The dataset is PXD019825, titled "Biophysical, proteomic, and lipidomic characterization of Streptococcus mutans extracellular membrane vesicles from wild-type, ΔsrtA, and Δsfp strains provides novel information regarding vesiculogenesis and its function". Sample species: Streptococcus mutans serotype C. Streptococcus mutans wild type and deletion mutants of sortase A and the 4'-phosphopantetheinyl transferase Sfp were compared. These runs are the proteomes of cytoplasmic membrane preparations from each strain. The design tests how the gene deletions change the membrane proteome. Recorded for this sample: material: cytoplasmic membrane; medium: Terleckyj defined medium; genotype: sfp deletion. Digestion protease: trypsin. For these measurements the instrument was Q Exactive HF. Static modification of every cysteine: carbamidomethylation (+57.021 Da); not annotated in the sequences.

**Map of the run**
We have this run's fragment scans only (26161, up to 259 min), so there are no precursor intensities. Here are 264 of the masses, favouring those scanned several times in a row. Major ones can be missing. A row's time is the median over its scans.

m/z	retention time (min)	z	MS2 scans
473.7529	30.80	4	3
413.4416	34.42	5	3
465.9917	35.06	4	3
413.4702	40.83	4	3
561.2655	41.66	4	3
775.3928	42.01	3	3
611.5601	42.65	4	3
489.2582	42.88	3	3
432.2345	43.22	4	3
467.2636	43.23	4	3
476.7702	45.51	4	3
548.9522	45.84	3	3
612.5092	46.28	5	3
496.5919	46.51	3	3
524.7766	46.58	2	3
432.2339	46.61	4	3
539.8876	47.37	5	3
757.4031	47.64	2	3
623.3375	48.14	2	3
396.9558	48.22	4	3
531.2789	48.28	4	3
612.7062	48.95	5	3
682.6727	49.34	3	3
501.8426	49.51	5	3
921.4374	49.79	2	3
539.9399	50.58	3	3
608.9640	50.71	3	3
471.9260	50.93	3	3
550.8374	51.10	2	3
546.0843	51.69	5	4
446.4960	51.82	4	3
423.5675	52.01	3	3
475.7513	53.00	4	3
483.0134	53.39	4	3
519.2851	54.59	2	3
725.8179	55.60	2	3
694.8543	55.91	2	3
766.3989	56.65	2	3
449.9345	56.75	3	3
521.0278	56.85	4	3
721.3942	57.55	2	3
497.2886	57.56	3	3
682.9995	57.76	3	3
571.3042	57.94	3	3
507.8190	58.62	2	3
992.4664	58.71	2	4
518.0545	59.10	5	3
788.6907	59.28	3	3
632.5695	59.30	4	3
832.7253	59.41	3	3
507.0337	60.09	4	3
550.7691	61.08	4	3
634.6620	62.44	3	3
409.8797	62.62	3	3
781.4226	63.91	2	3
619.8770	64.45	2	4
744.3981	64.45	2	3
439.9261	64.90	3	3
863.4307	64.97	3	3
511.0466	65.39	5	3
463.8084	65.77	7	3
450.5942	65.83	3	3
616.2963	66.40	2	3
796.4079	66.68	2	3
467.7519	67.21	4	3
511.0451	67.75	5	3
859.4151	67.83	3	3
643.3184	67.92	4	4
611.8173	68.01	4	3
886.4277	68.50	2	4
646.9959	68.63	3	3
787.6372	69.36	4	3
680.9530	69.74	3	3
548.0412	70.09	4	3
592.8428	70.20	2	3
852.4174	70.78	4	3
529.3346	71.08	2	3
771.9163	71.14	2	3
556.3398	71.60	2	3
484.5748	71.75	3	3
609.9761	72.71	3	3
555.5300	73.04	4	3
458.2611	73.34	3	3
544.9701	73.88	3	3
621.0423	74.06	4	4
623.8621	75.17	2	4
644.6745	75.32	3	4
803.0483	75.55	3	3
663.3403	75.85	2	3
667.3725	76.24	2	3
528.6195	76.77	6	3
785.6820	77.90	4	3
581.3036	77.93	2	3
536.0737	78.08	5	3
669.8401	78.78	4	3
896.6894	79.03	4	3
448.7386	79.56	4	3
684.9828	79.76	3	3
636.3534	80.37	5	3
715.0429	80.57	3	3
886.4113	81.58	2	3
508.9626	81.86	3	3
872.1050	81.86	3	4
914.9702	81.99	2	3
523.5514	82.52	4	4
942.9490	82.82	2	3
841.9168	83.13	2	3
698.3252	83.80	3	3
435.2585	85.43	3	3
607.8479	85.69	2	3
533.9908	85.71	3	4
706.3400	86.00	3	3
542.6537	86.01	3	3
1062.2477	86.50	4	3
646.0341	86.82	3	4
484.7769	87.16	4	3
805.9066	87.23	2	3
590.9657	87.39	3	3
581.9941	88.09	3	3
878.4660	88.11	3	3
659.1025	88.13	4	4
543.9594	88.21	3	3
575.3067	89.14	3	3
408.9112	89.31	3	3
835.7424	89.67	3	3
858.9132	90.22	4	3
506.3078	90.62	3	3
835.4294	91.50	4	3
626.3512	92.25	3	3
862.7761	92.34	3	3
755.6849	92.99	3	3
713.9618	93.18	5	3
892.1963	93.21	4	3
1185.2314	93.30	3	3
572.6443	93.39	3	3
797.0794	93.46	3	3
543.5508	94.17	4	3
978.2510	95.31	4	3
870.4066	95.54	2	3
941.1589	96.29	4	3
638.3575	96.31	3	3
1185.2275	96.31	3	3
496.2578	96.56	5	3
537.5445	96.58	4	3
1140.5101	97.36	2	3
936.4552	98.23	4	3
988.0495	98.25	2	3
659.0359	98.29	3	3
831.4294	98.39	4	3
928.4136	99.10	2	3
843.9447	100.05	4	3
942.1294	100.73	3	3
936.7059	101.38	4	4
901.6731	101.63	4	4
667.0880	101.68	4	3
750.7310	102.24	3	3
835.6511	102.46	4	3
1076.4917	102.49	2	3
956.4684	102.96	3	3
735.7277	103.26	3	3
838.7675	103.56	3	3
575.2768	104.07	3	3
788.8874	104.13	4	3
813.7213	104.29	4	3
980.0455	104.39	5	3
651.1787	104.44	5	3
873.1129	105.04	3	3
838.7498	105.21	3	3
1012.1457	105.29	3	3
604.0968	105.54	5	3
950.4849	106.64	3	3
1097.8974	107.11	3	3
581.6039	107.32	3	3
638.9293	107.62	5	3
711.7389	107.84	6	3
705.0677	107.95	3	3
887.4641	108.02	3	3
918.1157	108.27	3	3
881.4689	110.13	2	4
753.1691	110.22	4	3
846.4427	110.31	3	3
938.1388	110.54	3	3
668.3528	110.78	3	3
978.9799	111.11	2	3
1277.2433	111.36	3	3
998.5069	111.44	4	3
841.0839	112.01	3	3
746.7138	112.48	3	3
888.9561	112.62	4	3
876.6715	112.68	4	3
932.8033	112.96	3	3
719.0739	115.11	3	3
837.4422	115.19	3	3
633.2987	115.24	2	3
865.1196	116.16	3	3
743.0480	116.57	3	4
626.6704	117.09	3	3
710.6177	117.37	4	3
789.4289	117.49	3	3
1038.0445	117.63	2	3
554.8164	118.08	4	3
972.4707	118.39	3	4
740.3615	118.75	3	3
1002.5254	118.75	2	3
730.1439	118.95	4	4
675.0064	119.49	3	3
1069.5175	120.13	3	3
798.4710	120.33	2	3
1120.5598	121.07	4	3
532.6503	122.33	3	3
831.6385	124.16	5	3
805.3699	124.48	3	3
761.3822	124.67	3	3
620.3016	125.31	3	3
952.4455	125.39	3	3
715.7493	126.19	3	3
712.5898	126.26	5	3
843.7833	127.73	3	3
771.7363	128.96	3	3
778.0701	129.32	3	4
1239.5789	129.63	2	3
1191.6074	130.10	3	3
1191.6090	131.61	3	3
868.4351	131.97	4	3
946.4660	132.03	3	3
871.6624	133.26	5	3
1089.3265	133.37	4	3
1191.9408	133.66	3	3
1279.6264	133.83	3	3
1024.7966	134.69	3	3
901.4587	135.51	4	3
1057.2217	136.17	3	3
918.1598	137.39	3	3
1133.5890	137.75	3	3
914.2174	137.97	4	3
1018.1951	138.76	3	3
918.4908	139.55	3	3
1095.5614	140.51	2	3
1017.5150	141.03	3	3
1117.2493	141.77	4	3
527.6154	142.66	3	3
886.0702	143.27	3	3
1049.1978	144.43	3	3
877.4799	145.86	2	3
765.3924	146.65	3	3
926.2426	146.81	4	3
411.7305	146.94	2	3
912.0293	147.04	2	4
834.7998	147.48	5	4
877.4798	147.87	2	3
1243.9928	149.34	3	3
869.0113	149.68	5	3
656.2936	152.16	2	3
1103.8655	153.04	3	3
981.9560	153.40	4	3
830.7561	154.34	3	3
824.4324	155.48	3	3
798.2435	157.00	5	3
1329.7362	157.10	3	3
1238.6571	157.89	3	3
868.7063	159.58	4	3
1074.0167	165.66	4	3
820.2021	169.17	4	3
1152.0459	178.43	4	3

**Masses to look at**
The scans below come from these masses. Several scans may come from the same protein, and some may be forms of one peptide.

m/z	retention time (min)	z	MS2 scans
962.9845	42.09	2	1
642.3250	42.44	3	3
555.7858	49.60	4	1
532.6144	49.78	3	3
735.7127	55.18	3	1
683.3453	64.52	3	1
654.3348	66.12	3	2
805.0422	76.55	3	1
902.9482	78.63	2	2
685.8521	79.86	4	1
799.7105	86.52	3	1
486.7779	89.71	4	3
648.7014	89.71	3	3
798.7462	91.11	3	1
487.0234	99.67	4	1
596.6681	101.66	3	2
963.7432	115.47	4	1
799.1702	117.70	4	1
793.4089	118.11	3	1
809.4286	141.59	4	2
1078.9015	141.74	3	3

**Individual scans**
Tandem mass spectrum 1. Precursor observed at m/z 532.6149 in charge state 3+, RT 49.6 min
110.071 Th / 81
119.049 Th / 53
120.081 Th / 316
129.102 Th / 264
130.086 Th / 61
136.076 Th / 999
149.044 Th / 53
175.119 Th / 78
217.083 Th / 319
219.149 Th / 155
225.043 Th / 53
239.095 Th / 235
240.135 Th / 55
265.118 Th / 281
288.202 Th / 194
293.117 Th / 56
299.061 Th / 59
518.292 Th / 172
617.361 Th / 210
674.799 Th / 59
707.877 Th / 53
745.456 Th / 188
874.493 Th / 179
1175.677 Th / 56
Ion assignments: [(175.12, "y1 +R"), (288.20, "y2 +L"), (518.29, "y4 +TE"), (617.36, "y5 +V"), (745.46, "y6 +K"), (874.49, "y7 +E"), (1175.68, "y10 +STL"), (293.12, "b2 +YE"), (707.88, "y12-H2O++"), (265.12, "a2"), (136.08, "imm. Y")]
Sequence: YEQSTLEKVTELR [0.99]
From: LemA family protein (lemA, Q93D94)

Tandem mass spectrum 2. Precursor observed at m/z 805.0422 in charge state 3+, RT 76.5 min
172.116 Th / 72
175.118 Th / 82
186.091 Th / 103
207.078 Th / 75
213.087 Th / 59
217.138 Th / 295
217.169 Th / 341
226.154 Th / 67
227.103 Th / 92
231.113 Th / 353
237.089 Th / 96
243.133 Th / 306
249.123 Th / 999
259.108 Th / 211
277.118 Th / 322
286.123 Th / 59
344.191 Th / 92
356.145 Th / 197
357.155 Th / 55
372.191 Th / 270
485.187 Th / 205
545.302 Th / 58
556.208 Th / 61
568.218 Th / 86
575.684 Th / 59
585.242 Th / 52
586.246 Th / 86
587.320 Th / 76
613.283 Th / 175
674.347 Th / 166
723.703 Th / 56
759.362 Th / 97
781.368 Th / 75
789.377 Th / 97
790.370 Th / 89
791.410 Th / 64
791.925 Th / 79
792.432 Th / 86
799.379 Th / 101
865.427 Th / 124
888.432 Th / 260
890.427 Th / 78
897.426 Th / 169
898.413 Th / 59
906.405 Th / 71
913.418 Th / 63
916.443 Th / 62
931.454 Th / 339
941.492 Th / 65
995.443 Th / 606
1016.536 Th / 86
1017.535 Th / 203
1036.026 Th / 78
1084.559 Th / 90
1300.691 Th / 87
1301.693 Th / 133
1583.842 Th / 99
Ion assignments: [(237.09, "y2 +M[Oxidation]A"), (556.21, "y5 +FGD"), (898.41, "y8 +KVD"), (995.44, "y9 +P"), (897.43, "y16++"), (277.12, "b2 +EF"), (931.45, "y9-CH4SO"), (259.11, "b2-H2O"), (372.19, "b3-H2O"), (249.12, "a2"), (799.38, "p-NH3+++"), (356.15, "int. PEE"), (485.19, "int. PEEE"), (587.32, "int. PKVDF"), (613.28, "int. PEEEK")]
Sequence: EFLETPEEEKSVPKVDFGDM[Oxidation]A [0.90]
From: LemA family protein (lemA, Q93D94)
Likely interfering peptide: MIPGMANNPALANVKVDEGEIAR [z=3] - y1 175.12, y5 545.30, y6 674.35, y7 789.38, y9 1016.54, y12 1300.69

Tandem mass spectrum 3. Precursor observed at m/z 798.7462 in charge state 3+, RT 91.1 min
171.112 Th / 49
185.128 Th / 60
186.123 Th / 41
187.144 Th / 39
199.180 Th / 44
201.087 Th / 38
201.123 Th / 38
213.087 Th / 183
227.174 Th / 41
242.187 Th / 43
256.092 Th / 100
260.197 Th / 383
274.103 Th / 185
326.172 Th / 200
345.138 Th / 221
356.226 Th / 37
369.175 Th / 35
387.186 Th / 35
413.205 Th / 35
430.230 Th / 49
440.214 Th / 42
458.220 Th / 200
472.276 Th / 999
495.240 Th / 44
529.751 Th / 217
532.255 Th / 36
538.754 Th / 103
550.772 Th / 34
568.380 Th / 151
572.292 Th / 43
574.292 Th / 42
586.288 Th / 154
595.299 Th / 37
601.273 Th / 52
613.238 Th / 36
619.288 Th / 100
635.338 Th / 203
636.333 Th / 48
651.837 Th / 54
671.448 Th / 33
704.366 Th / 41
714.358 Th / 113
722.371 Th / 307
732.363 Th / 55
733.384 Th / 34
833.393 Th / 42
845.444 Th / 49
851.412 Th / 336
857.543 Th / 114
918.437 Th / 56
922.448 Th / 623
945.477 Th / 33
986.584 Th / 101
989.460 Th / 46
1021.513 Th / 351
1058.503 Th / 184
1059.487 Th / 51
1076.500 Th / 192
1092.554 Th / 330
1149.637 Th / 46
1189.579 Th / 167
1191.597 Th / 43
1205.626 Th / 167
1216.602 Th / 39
Ion assignments: [(260.20, "y2 +LK"), (472.28, "y4 +PD"), (635.34, "y5 +Y"), (722.37, "y6 +S"), (851.41, "y7 +E"), (922.45, "y8 +A"), (1021.51, "y9 +V"), (1092.55, "y10 +A"), (1205.63, "y11 +L"), (274.10, "b3 +ASD"), (345.14, "b4 +A"), (458.22, "b5 +L"), (918.44, "b9"), (989.46, "b10 +A"), (495.24, "b10++"), (1076.50, "b11 +S"), (538.75, "b11++"), (1189.58, "b12 +I"), (595.30, "b12++"), (651.84, "b13++ +L"), (242.19, "y2-H2O"), (704.37, "y6-H2O"), (833.39, "y7-H2O"), (256.09, "b3-H2O"), (440.21, "b5-H2O"), (1058.50, "b11-H2O"), (1059.49, "b11-NH3"), (529.75, "b11-H2O++"), (586.29, "b12-H2O++"), (430.23, "a5"), (171.11, "int. LG"), (185.13, "int. AL"), (186.12, "int. GK"), (199.18, "int. IL-CO"), (201.09, "int. AE"), (201.12, "int. SI"), (213.09, "int. PD"), (227.17, "int. IL"), (326.17, "int. PDL"), (387.19, "int. SDAL")]
Sequence: ASDALGKQM[Oxidation]ASILAVAESYPDLK [0.99]
From: LemA family protein (lemA, Q93D94)

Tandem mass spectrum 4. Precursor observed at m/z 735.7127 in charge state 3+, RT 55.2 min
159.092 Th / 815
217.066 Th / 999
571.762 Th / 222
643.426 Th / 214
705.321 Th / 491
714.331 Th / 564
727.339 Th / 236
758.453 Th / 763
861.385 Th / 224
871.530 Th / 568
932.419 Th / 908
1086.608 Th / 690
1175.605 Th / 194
Ion assignments: [(643.43, "y5"), (758.45, "y6 +D"), (871.53, "y7 +I"), (1086.61, "y9 +SQ"), (861.39, "b7"), (932.42, "b8 +A"), (714.33, "b6-H2O"), (159.09, "imm. W")]
Sequence: SRMQTQEAWSQIDVQLKR as its M+1 isotope [0.90]
From: LemA family protein (lemA, Q93D94)

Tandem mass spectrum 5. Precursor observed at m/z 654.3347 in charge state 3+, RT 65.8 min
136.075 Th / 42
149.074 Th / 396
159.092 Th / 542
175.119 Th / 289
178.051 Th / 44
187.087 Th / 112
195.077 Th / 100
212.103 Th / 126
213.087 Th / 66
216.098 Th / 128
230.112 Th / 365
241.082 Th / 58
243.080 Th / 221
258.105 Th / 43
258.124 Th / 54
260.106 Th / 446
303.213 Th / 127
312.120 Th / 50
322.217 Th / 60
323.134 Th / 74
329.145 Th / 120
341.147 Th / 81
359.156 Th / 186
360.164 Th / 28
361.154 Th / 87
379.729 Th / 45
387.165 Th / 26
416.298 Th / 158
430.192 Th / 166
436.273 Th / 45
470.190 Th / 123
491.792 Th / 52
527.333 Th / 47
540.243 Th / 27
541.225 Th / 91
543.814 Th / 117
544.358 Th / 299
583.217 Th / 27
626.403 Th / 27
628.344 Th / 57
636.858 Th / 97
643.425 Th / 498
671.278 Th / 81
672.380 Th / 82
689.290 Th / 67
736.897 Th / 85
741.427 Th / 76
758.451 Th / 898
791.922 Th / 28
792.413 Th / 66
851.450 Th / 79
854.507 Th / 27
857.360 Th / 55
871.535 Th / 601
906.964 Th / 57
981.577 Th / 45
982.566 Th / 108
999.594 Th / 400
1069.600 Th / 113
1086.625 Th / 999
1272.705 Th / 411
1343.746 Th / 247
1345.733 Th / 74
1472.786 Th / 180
Ion assignments: [(175.12, "y1 +R"), (303.21, "y2 +K"), (416.30, "y3 +L"), (544.36, "y4 +Q"), (643.43, "y5 +V"), (322.22, "y5++"), (758.45, "y6 +D"), (379.73, "y6++"), (871.54, "y7 +I"), (436.27, "y7++"), (999.59, "y8 +Q"), (1086.63, "y9 +S"), (543.81, "y9++"), (1272.71, "y10 +W"), (636.86, "y10++"), (1343.75, "y11 +A"), (672.38, "y11++"), (1472.79, "y12 +E"), (736.90, "y12++"), (851.45, "y14++ +TQ"), (260.11, "b2 +MQ"), (361.15, "b3 +T"), (689.29, "b6 +QEA"), (527.33, "y4-NH3"), (626.40, "y5-NH3"), (741.43, "y6-NH3"), (854.51, "y7-NH3"), (981.58, "y8-H2O"), (982.57, "y8-NH3"), (491.79, "y8-NH3++"), (1069.60, "y9-NH3"), (628.34, "y10-NH3++"), (791.92, "y13-H2O++"), (792.41, "y13-NH3++"), (906.96, "y15-NH3++"), (243.08, "b2-NH3"), (671.28, "b6-H2O"), (857.36, "b7-H2O"), (212.10, "int. QT-H2O"), (216.10, "int. SQ"), (230.11, "int. QT"), (258.12, "int. AW"), (329.15, "int. QEA"), (341.15, "int. TQE-H2O"), (359.16, "int. TQE"), (387.17, "int. EAW"), (430.19, "int. TQEA"), (159.09, "imm. W")]
Sequence: MQTQEAWSQIDVQLKR [0.99]
From: LemA family protein (lemA, Q93D94)

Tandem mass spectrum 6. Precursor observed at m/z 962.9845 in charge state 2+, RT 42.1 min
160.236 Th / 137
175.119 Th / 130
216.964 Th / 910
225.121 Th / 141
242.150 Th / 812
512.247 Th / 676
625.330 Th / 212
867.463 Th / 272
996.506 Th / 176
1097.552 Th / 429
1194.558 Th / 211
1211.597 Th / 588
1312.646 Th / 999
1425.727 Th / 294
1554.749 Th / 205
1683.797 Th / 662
Ion assignments: [(175.12, "y1 +R"), (512.25, "y4 +SYS"), (625.33, "y5 +I"), (867.46, "y7 +NK"), (996.51, "y8 +E"), (1097.55, "y9 +T"), (1211.60, "y10 +N"), (1312.65, "y11 +T"), (1425.73, "y12 +L"), (1554.75, "y13 +E"), (1683.80, "y14 +E"), (242.15, "b2 +LQ"), (1194.56, "y10-NH3"), (225.12, "b2-NH3")]
Sequence: LQEELTNTENKISYSR [0.99]
From: LemA family protein (lemA, Q93D94)

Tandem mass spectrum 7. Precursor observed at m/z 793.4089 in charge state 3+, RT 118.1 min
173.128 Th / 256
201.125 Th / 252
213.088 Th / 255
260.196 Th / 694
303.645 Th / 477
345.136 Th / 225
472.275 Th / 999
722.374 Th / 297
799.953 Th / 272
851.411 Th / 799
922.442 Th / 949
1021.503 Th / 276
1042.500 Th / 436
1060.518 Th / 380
Against scan 3, the neutral mass is about 16.01 Da lighter. The peaks in common include scan 3's b4, y2, y4, y6, y7, y8 and y9.
Ion assignments: [(260.20, "y2 +LK"), (472.28, "y4 +PD"), (722.37, "y6 +SY"), (851.41, "y7 +E"), (922.44, "y8 +A"), (1021.50, "y9 +V"), (345.14, "b4"), (1060.52, "b11"), (1042.50, "b11-H2O"), (173.13, "int. SI-CO"), (201.13, "int. SI"), (213.09, "int. PD")]
Sequence: ASDALGKQMASILAVAESYPDLK [0.90]
From: LemA family protein (lemA, Q93D94)

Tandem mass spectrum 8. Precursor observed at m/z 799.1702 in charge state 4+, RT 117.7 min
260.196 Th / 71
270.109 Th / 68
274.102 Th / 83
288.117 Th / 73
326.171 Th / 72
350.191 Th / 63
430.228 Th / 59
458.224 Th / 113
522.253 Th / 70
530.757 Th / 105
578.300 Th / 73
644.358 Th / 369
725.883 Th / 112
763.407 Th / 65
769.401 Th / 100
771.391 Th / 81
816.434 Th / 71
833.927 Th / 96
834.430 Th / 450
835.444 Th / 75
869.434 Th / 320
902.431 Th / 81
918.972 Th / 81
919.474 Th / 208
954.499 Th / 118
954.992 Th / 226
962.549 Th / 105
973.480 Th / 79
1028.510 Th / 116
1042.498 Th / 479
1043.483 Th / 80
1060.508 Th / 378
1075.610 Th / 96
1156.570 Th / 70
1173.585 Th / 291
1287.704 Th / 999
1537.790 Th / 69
Compared with scan 7, the neutral mass is about 815.45 Da heavier. The peaks in common include scan 7's b11 and y2. Moved by the same mass: scan 7's y4 to 1287.70 (y11 here), y6 to 1537.79 (y13 here).
Ion assignments: [(260.20, "y2 +LK"), (763.41, "y6"), (962.55, "y8 +KA"), (1075.61, "y9 +L"), (1287.70, "y11 +PD"), (644.36, "y11++"), (725.88, "y12++ +Y"), (1537.79, "y13 +S"), (769.40, "y13++"), (833.93, "y14++ +E"), (869.43, "y15++ +A"), (918.97, "y16++ +V"), (954.50, "y17++ +A"), (274.10, "b3 +ASD"), (458.22, "b5 +AL"), (771.39, "b8 +GKQ"), (902.43, "b9 +M"), (973.48, "b10 +A"), (1060.51, "b11 +S"), (530.76, "b11++"), (1173.59, "b12 +I"), (1042.50, "b11-H2O"), (1043.48, "b11-NH3"), (522.25, "b11-NH3++"), (1156.57, "b12-NH3"), (578.30, "b12-H2O++"), (430.23, "a5"), (270.11, "int. AES-H2O"), (288.12, "int. AES"), (326.17, "int. PDL")]
Sequence: ASDALGKQMASILAVAESYPDLKANQNFLK [0.99]
From: LemA family protein (lemA, Q93D94)

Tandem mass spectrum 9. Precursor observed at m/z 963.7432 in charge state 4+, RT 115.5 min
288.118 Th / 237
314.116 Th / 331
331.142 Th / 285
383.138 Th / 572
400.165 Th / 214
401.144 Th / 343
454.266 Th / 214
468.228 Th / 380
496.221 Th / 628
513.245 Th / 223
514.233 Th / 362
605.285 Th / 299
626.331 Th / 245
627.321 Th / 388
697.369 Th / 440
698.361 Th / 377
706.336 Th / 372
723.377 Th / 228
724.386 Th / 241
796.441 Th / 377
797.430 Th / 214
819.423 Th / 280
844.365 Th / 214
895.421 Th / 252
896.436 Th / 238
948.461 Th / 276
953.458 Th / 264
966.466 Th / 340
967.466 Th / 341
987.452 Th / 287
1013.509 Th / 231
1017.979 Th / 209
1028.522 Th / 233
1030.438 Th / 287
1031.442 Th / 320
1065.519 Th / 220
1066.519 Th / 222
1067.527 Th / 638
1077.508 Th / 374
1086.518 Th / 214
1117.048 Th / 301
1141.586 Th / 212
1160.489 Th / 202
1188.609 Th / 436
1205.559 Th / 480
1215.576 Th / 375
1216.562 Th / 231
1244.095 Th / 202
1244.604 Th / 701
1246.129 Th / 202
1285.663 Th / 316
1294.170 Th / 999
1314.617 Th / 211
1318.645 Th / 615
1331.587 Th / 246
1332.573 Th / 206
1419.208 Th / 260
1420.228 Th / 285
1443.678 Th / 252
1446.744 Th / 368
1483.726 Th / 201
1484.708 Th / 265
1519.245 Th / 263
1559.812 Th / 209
Ion assignments: [(605.29, "y5"), (706.34, "y6 +T"), (819.42, "y7 +L"), (948.46, "y8 +E"), (1077.51, "y9 +E"), (1205.56, "y10 +Q"), (1318.65, "y11 +L"), (1446.74, "y12 +K"), (1559.81, "y13 +L"), (1067.53, "y18++"), (1294.17, "y22++"), (1419.21, "y24++ +SY"), (1483.73, "y25++ +E"), (1519.25, "y26++ +A"), (331.14, "b3 +QMA"), (1285.66, "y22-NH3++"), (314.12, "b3-NH3"), (400.17, "b4-H2O"), (401.14, "b4-NH3"), (513.25, "b5-H2O"), (514.23, "b5-NH3"), (626.33, "b6-H2O"), (627.32, "b6-NH3"), (697.37, "b7-H2O"), (698.36, "b7-NH3"), (796.44, "b8-H2O"), (797.43, "b8-NH3"), (288.12, "int. AES"), (454.27, "int. PDLK")]
Sequence: QMASILAVAESYPDLKANQNFLKLQEELTNTENK as its M+1 isotope [0.90]
From: LemA family protein (lemA, Q93D94)

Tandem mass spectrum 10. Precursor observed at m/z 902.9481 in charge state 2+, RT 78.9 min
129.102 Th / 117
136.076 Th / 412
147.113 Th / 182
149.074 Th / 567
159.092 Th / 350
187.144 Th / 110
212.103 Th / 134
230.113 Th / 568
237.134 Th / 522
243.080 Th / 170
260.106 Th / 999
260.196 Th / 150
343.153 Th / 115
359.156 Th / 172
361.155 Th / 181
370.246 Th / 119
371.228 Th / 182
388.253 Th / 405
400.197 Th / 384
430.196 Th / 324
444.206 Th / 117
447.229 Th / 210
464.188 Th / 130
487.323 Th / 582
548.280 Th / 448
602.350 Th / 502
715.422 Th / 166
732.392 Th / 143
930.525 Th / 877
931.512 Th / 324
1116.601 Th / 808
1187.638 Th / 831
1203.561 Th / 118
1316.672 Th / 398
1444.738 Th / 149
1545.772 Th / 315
Compared with scan 5, the neutral mass is about 156.10 Da lighter. The peaks in common include scan 5's b2 and b3. Moved by the same mass: scan 5's y2 to 147.11 (y1 here), y3 to 260.20 (y2 here), y4 to 388.25 (y3 here), y5 to 487.32 (y4 here), y6 to 602.35 (y5 here).
Ion assignments: [(147.11, "y1 +K"), (260.20, "y2 +L"), (388.25, "y3 +Q"), (487.32, "y4 +V"), (602.35, "y5 +D"), (930.53, "y8 +SQI"), (1116.60, "y9 +W"), (1187.64, "y10 +A"), (1316.67, "y11 +E"), (1444.74, "y12 +Q"), (1545.77, "y13 +T"), (260.11, "b2 +MQ"), (361.16, "b3 +T"), (1203.56, "b10"), (129.10, "y1-H2O"), (370.25, "y3-H2O"), (371.23, "y3-NH3"), (243.08, "b2-NH3"), (212.10, "int. QT-H2O"), (230.11, "int. QT"), (359.16, "int. TQE"), (430.20, "int. TQEA"), (444.21, "int. SQID"), (159.09, "imm. W")]
Sequence: MQTQEAWSQIDVQLK [0.99]
From: LemA family protein (lemA, Q93D94)

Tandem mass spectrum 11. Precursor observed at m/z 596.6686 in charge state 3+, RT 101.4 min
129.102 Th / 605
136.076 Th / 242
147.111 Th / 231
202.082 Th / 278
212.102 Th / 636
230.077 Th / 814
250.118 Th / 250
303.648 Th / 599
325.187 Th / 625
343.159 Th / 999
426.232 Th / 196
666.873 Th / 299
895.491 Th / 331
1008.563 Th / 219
Ion assignments: [(147.11, "y1 +K"), (895.49, "y8"), (1008.56, "y9 +L"), (666.87, "y12++ +PNL"), (230.08, "b2 +ND"), (343.16, "b3 +L"), (129.10, "y1-H2O"), (202.08, "a2"), (212.10, "int. PN"), (325.19, "int. IPN"), (136.08, "imm. Y")]
Sequence: NDLIPNLLETVKGYAK [0.90]
From: LemA family protein (lemA, Q93D94)

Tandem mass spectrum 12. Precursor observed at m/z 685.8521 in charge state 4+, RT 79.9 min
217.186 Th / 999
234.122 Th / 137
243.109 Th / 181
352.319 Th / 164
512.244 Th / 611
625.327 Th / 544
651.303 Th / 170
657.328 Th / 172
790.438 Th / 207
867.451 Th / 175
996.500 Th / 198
Against scan 6, the neutral mass is about 815.42 Da heavier. The peaks in common include that scan's y4, y5 and y8.
Ion assignments: [(512.24, "y4"), (625.33, "y5 +I"), (996.50, "y8 +ENK")]
Sequence: ANQNFLKLQEELTNTENKISYSR [0.60]
From: LemA family protein (lemA, Q93D94), if the peptide is right

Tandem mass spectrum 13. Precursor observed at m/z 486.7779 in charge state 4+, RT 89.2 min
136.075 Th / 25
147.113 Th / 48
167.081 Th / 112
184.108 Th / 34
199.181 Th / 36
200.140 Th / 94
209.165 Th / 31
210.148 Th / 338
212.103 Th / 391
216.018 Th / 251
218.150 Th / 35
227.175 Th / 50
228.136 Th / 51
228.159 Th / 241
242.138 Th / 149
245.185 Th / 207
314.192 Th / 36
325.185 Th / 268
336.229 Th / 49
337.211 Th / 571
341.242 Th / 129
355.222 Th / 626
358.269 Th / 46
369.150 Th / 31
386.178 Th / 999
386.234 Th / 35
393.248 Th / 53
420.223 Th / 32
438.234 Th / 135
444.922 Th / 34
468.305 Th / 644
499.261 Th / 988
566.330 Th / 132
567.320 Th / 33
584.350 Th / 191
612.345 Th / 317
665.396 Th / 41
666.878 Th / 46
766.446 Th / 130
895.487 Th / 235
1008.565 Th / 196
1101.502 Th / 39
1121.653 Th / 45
Against scan 11, this peptide measures about 156.10 Da heavier. Recurring here: scan 11's y1, y8, y9 and y12++. Shifted by that mass: scan 11's b2 to 386.18 (b3 here), b3 to 499.26 (b4 here).
Ion assignments: [(147.11, "y1 +K"), (218.15, "y2 +A"), (438.23, "y4 +GY"), (566.33, "y5 +K"), (665.40, "y6 +V"), (766.45, "y7 +T"), (895.49, "y8 +E"), (1008.57, "y9 +L"), (1121.65, "y10 +L"), (666.88, "y12++ +PN"), (444.92, "y12+++"), (386.18, "b3 +RND"), (499.26, "b4 +L"), (612.35, "b5 +I"), (200.14, "y2-H2O"), (420.22, "y4-H2O"), (369.15, "b3-NH3"), (584.35, "a5"), (184.11, "int. PN-CO"), (199.18, "int. LI-CO"), (212.10, "int. PN"), (227.18, "int. LI"), (228.14, "int. NL"), (325.19, "int. IPN"), (136.08, "imm. Y")]
Sequence: RNDLIPNLLETVKGYAK [0.99]
From: LemA family protein (lemA, Q93D94)

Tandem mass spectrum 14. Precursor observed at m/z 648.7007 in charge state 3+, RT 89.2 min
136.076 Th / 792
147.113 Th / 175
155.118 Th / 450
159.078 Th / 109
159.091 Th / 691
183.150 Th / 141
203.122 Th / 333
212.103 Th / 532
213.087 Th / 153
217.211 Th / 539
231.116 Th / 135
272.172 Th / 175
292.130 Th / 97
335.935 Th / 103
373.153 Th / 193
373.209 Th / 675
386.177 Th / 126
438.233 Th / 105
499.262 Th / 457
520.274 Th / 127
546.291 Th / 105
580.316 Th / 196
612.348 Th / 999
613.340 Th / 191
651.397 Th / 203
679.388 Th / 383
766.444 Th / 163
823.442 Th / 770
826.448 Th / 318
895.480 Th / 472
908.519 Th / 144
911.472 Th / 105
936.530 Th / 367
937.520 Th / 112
Same neutral mass as scan 13, at another charge and at about the same time. The peaks in common include scan 13's b3, b4, b5, y1, y4, y7 and y8.
Ion assignments: [(147.11, "y1 +K"), (438.23, "y4 +GYA"), (766.44, "y7 +TVK"), (895.48, "y8 +E"), (386.18, "b3 +RND"), (499.26, "b4 +L"), (612.35, "b5 +I"), (823.44, "b7 +PN"), (936.53, "b8 +L"), (212.10, "int. PN"), (292.13, "int. GYA"), (136.08, "imm. Y")]
Sequence: RNDLIPNLLETVKGYAK [0.99]
From: LemA family protein (lemA, Q93D94)

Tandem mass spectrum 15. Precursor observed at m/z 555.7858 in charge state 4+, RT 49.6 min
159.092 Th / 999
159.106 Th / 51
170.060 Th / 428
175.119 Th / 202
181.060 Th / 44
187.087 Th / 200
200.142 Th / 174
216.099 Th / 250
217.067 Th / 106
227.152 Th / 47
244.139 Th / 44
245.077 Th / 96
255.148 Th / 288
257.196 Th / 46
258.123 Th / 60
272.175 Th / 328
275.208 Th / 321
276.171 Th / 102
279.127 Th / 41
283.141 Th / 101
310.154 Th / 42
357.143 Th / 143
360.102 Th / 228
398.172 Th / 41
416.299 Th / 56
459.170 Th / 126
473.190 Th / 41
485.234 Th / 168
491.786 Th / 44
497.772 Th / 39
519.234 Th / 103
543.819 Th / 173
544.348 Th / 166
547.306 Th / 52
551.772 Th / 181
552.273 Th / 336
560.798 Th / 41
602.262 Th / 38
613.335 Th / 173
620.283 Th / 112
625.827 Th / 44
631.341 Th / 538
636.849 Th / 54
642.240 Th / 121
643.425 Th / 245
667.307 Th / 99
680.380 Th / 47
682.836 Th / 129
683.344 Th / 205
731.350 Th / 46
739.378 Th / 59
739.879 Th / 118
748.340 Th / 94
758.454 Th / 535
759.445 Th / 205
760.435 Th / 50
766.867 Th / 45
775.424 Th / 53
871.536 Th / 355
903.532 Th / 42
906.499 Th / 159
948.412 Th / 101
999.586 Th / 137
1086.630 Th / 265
Compared with scan 5, the neutral mass is about 259.13 Da heavier. Shared peaks include that scan's y4, y5, y6, y7, y8, y9, y9++ and y10++. Moved by the same mass: that scan's b2 to 519.23 (b4 here), b3 to 620.28 (b5 here), b6 to 948.41 (b8 here).
Ion assignments: [(175.12, "y1 +R"), (416.30, "y3 +LK"), (544.35, "y4 +Q"), (643.43, "y5 +V"), (758.45, "y6 +D"), (871.54, "y7 +I"), (999.59, "y8 +Q"), (1086.63, "y9 +S"), (543.82, "y9++"), (636.85, "y10++ +W"), (244.14, "b2 +SR"), (519.23, "b4 +M[Oxidation]Q"), (620.28, "b5 +T"), (748.34, "b6 +Q"), (948.41, "b8 +EA"), (200.14, "y3-NH3++"), (491.79, "y8-NH3++"), (187.09, "b3-H2O++"), (602.26, "b5-H2O"), (216.10, "int. SQ"), (258.12, "int. AW"), (159.09, "imm. W")]
Sequence: SRM[Oxidation]QTQEAWSQIDVQLKR [0.99]
From: LemA family protein (lemA, Q93D94)

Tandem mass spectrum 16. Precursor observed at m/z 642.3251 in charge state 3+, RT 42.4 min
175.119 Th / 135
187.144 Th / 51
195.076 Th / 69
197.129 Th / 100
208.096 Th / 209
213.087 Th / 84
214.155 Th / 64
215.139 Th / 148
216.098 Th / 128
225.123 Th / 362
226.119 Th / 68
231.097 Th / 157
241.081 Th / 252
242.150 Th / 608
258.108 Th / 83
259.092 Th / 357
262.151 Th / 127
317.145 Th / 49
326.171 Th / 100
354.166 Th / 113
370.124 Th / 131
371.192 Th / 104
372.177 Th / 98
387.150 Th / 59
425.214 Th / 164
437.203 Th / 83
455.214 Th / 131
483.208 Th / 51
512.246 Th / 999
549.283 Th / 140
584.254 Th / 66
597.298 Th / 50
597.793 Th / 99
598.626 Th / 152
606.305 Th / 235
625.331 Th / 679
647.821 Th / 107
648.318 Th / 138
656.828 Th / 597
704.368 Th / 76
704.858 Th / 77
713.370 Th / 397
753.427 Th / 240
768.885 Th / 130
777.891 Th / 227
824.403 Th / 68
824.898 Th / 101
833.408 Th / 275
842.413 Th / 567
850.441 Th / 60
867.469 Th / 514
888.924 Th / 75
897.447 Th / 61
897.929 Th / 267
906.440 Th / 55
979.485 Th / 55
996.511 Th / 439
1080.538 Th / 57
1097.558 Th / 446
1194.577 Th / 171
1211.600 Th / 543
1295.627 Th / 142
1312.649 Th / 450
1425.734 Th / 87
Same neutral mass as scan 6, at another charge and at about the same time. Shared peaks include scan 6's y4, y5, y7, y8, y9, y10, y11 and y12.
Ion assignments: [(175.12, "y1 +R"), (262.15, "y2 +S"), (425.21, "y3 +Y"), (512.25, "y4 +S"), (625.33, "y5 +I"), (753.43, "y6 +K"), (867.47, "y7 +N"), (996.51, "y8 +E"), (1097.56, "y9 +T"), (549.28, "y9++"), (1211.60, "y10 +N"), (606.31, "y10++"), (1312.65, "y11 +T"), (656.83, "y11++"), (1425.73, "y12 +L"), (713.37, "y12++"), (777.89, "y13++ +E"), (842.41, "y14++ +E"), (906.44, "y15++ +Q"), (242.15, "b2 +LQ"), (371.19, "b3 +E"), (850.44, "y7-NH3"), (979.49, "y8-NH3"), (1080.54, "y9-NH3"), (1194.58, "y10-NH3"), (597.30, "y10-H2O++"), (597.79, "y10-NH3++"), (1295.63, "y11-NH3"), (647.82, "y11-H2O++"), (648.32, "y11-NH3++"), (704.37, "y12-H2O++"), (704.86, "y12-NH3++"), (768.89, "y13-H2O++"), (833.41, "y14-H2O++"), (897.93, "y15-NH3++"), (225.12, "b2-NH3"), (354.17, "b3-NH3"), (483.21, "b4-NH3"), (214.16, "a2"), (187.14, "int. LT-CO"), (197.13, "int. LT-H2O"), (213.09, "int. TE-H2O"), (215.14, "int. LT"), (216.10, "int. TN"), (231.10, "int. TE"), (241.08, "int. EE-H2O"), (258.11, "int. QE"), (259.09, "int. EE"), (317.15, "int. TNT"), (372.18, "int. EEL"), (387.15, "int. QEE")]
Sequence: LQEELTNTENKISYSR [0.99]
From: LemA family protein (lemA, Q93D94)

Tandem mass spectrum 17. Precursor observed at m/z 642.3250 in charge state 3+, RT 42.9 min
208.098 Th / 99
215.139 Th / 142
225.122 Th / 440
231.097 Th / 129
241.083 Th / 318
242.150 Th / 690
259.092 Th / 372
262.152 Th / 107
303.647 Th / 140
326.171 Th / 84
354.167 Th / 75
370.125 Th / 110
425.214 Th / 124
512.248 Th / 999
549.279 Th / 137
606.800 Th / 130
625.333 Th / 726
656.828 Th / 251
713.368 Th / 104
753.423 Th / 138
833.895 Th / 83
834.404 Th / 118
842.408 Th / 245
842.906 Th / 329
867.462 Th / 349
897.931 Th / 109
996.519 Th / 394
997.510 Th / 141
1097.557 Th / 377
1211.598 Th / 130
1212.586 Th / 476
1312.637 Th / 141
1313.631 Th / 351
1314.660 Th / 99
The same precursor as scan 16. Shared peaks include scan 16's y8, y9, y9++, y10, y11, y11++, y12++ and y14++.
Ion assignments: [(262.15, "y2 +SR"), (425.21, "y3 +Y"), (512.25, "y4 +S"), (625.33, "y5 +I"), (753.42, "y6 +K"), (867.46, "y7 +N"), (996.52, "y8 +E"), (1097.56, "y9 +T"), (549.28, "y9++"), (1211.60, "y10 +N"), (1312.64, "y11 +T"), (656.83, "y11++"), (713.37, "y12++ +L"), (842.41, "y14++ +EE"), (242.15, "b2 +LQ"), (833.90, "y14-NH3++"), (897.93, "y15-NH3++"), (225.12, "b2-NH3"), (354.17, "b3-NH3"), (215.14, "int. LT"), (231.10, "int. TE"), (241.08, "int. EE-H2O"), (259.09, "int. EE"), (834.40, "y14-NH3++ isotope"), (842.91, "y14++ isotope")]
Sequence: LQEELTNTENKISYSR [0.99]
From: LemA family protein (lemA, Q93D94)

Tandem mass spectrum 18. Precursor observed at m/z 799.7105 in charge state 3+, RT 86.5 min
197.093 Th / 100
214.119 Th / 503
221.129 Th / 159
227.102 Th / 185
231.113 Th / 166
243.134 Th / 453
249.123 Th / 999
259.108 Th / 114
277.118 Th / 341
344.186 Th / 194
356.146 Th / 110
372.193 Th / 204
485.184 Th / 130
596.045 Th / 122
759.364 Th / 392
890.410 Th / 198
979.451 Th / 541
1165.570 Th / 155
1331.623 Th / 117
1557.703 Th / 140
Ion assignments: [(979.45, "y9"), (1165.57, "y11 +SV"), (277.12, "b2 +EF"), (259.11, "b2-H2O"), (372.19, "b3-H2O"), (249.12, "a2"), (227.10, "int. PE"), (243.13, "int. LE"), (356.15, "int. PEE"), (485.18, "int. PEEE")]
Sequence: EFLETPEEEKSVPKVDFGDMA [0.60]
From: LemA family protein (lemA, Q93D94), if the peptide is right

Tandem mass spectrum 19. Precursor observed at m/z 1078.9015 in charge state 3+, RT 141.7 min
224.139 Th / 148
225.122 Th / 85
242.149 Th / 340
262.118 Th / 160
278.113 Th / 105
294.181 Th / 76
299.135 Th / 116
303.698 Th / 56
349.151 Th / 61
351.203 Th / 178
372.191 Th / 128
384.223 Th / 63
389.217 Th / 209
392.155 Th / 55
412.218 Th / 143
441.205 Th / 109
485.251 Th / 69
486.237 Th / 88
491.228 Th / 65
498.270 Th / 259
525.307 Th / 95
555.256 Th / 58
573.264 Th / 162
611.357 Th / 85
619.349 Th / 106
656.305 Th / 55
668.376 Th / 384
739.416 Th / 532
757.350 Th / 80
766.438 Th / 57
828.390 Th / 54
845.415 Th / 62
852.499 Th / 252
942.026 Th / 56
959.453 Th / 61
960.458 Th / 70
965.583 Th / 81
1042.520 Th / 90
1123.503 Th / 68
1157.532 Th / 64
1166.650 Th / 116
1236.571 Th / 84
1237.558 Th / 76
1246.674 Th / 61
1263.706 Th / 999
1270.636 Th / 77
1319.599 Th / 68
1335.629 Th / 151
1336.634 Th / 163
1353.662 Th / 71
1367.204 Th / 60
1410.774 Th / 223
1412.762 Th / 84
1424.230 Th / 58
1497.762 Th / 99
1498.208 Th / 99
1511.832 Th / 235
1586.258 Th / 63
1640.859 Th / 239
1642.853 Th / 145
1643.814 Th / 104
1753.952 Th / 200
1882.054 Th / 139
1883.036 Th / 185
Ion assignments: [(294.18, "y2 +FK"), (351.20, "y3 +G"), (498.27, "y4 +F"), (611.36, "y5 +L"), (668.38, "y6 +G"), (739.42, "y7 +A"), (852.50, "y8 +I"), (965.58, "y9 +L"), (1166.65, "y11 +SN"), (1263.71, "y12 +P"), (1410.77, "y13 +F"), (1511.83, "y14 +T"), (1640.86, "y15 +E"), (1753.95, "y16 +L"), (1882.05, "y17 +K"), (242.15, "b2 +QL"), (389.22, "b3 +F"), (1353.66, "b12"), (1246.67, "y12-NH3"), (224.14, "b2-H2O"), (225.12, "b2-NH3"), (372.19, "b3-NH3"), (485.25, "b4-H2O"), (486.24, "b4-NH3"), (573.26, "b5-NH3"), (845.42, "b8-H2O"), (959.45, "b9-H2O"), (960.46, "b9-NH3"), (1123.50, "b10-NH3"), (1236.57, "b11-H2O"), (1237.56, "b11-NH3"), (1335.63, "b12-H2O"), (1336.63, "b12-NH3"), (262.12, "int. FN"), (278.11, "int. NY"), (299.14, "int. PSN"), (349.15, "int. FNS"), (392.16, "int. NYN"), (412.22, "int. PSNL"), (491.23, "int. NYNV"), (525.31, "int. PSNLI")]
Sequence: QLFNSTTANYNVKLETFPSNLIAGLFGFK [0.99]
From: LemA family protein (lemA, Q93D94)

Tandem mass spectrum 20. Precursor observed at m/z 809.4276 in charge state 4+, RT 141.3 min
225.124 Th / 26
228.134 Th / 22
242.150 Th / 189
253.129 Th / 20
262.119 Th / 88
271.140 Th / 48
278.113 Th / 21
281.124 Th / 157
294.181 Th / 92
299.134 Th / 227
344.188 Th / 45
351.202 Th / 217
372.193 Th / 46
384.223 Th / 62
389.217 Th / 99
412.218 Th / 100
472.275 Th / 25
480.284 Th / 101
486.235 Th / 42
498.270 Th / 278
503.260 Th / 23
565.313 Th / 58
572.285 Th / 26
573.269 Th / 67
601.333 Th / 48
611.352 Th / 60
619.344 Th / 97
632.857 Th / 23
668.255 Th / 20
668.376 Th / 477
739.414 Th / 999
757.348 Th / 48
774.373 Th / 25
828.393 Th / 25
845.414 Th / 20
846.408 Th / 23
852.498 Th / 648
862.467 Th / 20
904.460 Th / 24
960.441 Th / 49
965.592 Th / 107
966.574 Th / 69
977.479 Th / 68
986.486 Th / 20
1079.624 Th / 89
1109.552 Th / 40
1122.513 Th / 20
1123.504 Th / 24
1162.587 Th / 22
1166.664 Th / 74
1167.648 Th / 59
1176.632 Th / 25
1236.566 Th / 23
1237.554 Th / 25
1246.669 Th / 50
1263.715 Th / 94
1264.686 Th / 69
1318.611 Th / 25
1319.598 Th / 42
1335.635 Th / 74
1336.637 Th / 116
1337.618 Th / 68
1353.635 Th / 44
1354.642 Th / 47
Same neutral mass as scan 19, at another charge and at about the same time. Recurring here: scan 19's y4, y5, y6, y7, y8, y9, y11 and y12.
Ion assignments: [(294.18, "y2 +FK"), (351.20, "y3 +G"), (498.27, "y4 +F"), (611.35, "y5 +L"), (668.38, "y6 +G"), (739.41, "y7 +A"), (852.50, "y8 +I"), (965.59, "y9 +L"), (1079.62, "y10 +N"), (1166.66, "y11 +S"), (1263.72, "y12 +P"), (242.15, "b2 +QL"), (389.22, "b3 +F"), (503.26, "b4 +N"), (977.48, "b9"), (1353.64, "b12 +YNV"), (986.49, "b17++"), (1246.67, "y12-NH3"), (225.12, "b2-NH3"), (372.19, "b3-NH3"), (486.24, "b4-NH3"), (572.29, "b5-H2O"), (573.27, "b5-NH3"), (774.37, "b7-H2O"), (845.41, "b8-H2O"), (846.41, "b8-NH3"), (960.44, "b9-NH3"), (1122.51, "b10-H2O"), (1123.50, "b10-NH3"), (1236.57, "b11-H2O"), (1237.55, "b11-NH3"), (1335.64, "b12-H2O"), (228.13, "int. NL"), (262.12, "int. FN"), (278.11, "int. NY"), (281.12, "int. PSN-H2O"), (299.13, "int. PSN"), (412.22, "int. PSNL"), (472.28, "int. KLET"), (1336.64, "b12-H2O isotope"), (1354.64, "b12 isotope")]
Sequence: QLFNSTTANYNVKLETFPSNLIAGLFGFK [0.99]
From: LemA family protein (lemA, Q93D94)

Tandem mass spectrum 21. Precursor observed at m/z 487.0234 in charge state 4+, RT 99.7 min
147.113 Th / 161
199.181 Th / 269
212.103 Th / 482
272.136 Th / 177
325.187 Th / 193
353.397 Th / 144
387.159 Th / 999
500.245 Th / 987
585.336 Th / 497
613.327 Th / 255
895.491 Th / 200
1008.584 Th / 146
Relative to scan 13, this peptide measures about 0.98 Da heavier. Shared peaks include scan 13's y1, y8 and y9. Shifted by that mass: that scan's b3 to 387.16, b4 to 500.25, b5 to 613.33.
Ion assignments: [(147.11, "y1 +K"), (895.49, "y8"), (1008.58, "y9 +L"), (272.14, "b2 +RN[Deamidated]"), (387.16, "b3 +D"), (500.25, "b4 +L"), (613.33, "b5 +I"), (585.34, "a5"), (212.10, "int. PN"), (325.19, "int. IPN")]
Sequence: RN[Deamidated]DLIPNLLETVKGYAK [0.90]
From: LemA family protein (lemA, Q93D94)

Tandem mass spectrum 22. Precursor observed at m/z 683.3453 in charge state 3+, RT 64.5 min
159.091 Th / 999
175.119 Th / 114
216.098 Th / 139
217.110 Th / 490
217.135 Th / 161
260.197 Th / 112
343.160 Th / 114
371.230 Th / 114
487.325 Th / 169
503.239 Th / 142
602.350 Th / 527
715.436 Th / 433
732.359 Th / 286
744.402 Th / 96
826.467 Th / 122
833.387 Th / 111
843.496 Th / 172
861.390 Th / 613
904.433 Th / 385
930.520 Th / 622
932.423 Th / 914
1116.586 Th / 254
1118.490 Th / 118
Compared with scan 10, the neutral mass is about 243.13 Da heavier. The peaks in common include scan 10's y2, y4, y5 and y8. Shifted by that mass: scan 10's b2 to 503.24 (b4 here).
Ion assignments: [(260.20, "y2 +LK"), (487.33, "y4 +VQ"), (602.35, "y5 +D"), (715.44, "y6 +I"), (843.50, "y7 +Q"), (930.52, "y8 +S"), (503.24, "b4"), (861.39, "b7 +TQE"), (932.42, "b8 +A"), (1118.49, "b9 +W"), (371.23, "y3-NH3"), (826.47, "y7-NH3"), (904.43, "a8"), (216.10, "int. SQ"), (343.16, "int. DVQ"), (159.09, "imm. W")]
Sequence: SRMQTQEAWSQIDVQLK [0.99]
From: LemA family protein (lemA, Q93D94)

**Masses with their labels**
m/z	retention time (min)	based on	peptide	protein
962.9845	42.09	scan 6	LQEELTNTENKISYSR	lemA
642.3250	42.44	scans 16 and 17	LQEELTNTENKISYSR	lemA
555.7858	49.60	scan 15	SRM[Oxidation]QTQEAWSQIDVQLKR	lemA
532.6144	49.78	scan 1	YEQSTLEKVTELR	lemA
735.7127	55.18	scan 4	SRMQTQEAWSQIDVQLKR as its M+1 isotope	lemA
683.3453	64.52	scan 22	SRMQTQEAWSQIDVQLK	lemA
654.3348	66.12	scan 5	MQTQEAWSQIDVQLKR	lemA
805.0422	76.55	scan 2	EFLETPEEEKSVPKVDFGDM[Oxidation]A	lemA
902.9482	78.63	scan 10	MQTQEAWSQIDVQLK	lemA
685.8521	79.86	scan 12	ANQNFLKLQEELTNTENKISYSR (uncertain)	lemA, if the peptide is right
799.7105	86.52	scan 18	EFLETPEEEKSVPKVDFGDMA (uncertain)	lemA, if the peptide is right
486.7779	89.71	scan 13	RNDLIPNLLETVKGYAK	lemA
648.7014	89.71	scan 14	RNDLIPNLLETVKGYAK	lemA
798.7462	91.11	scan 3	ASDALGKQM[Oxidation]ASILAVAESYPDLK	lemA
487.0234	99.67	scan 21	RN[Deamidated]DLIPNLLETVKGYAK	lemA
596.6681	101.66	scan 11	NDLIPNLLETVKGYAK	lemA
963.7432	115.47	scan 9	QMASILAVAESYPDLKANQNFLKLQEELTNTENK as its M+1 isotope	lemA
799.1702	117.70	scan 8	ASDALGKQMASILAVAESYPDLKANQNFLK	lemA
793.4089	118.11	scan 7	ASDALGKQMASILAVAESYPDLK	lemA
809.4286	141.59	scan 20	QLFNSTTANYNVKLETFPSNLIAGLFGFK	lemA
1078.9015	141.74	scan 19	QLFNSTTANYNVKLETFPSNLIAGLFGFK	lemA

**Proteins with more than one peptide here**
- Scans 1, 2, 3, 4, 5, 6, 7, 8, 9, 10, 11, 13, 14, 15, 16, 17, 19, 20, 21 and 22: 13 peptides of LemA family protein (lemA, Q93D94). These scans cover residues 27-74, 89-163 and 166-186 of its 186 residues. Scans 12 and 18 may belong here too.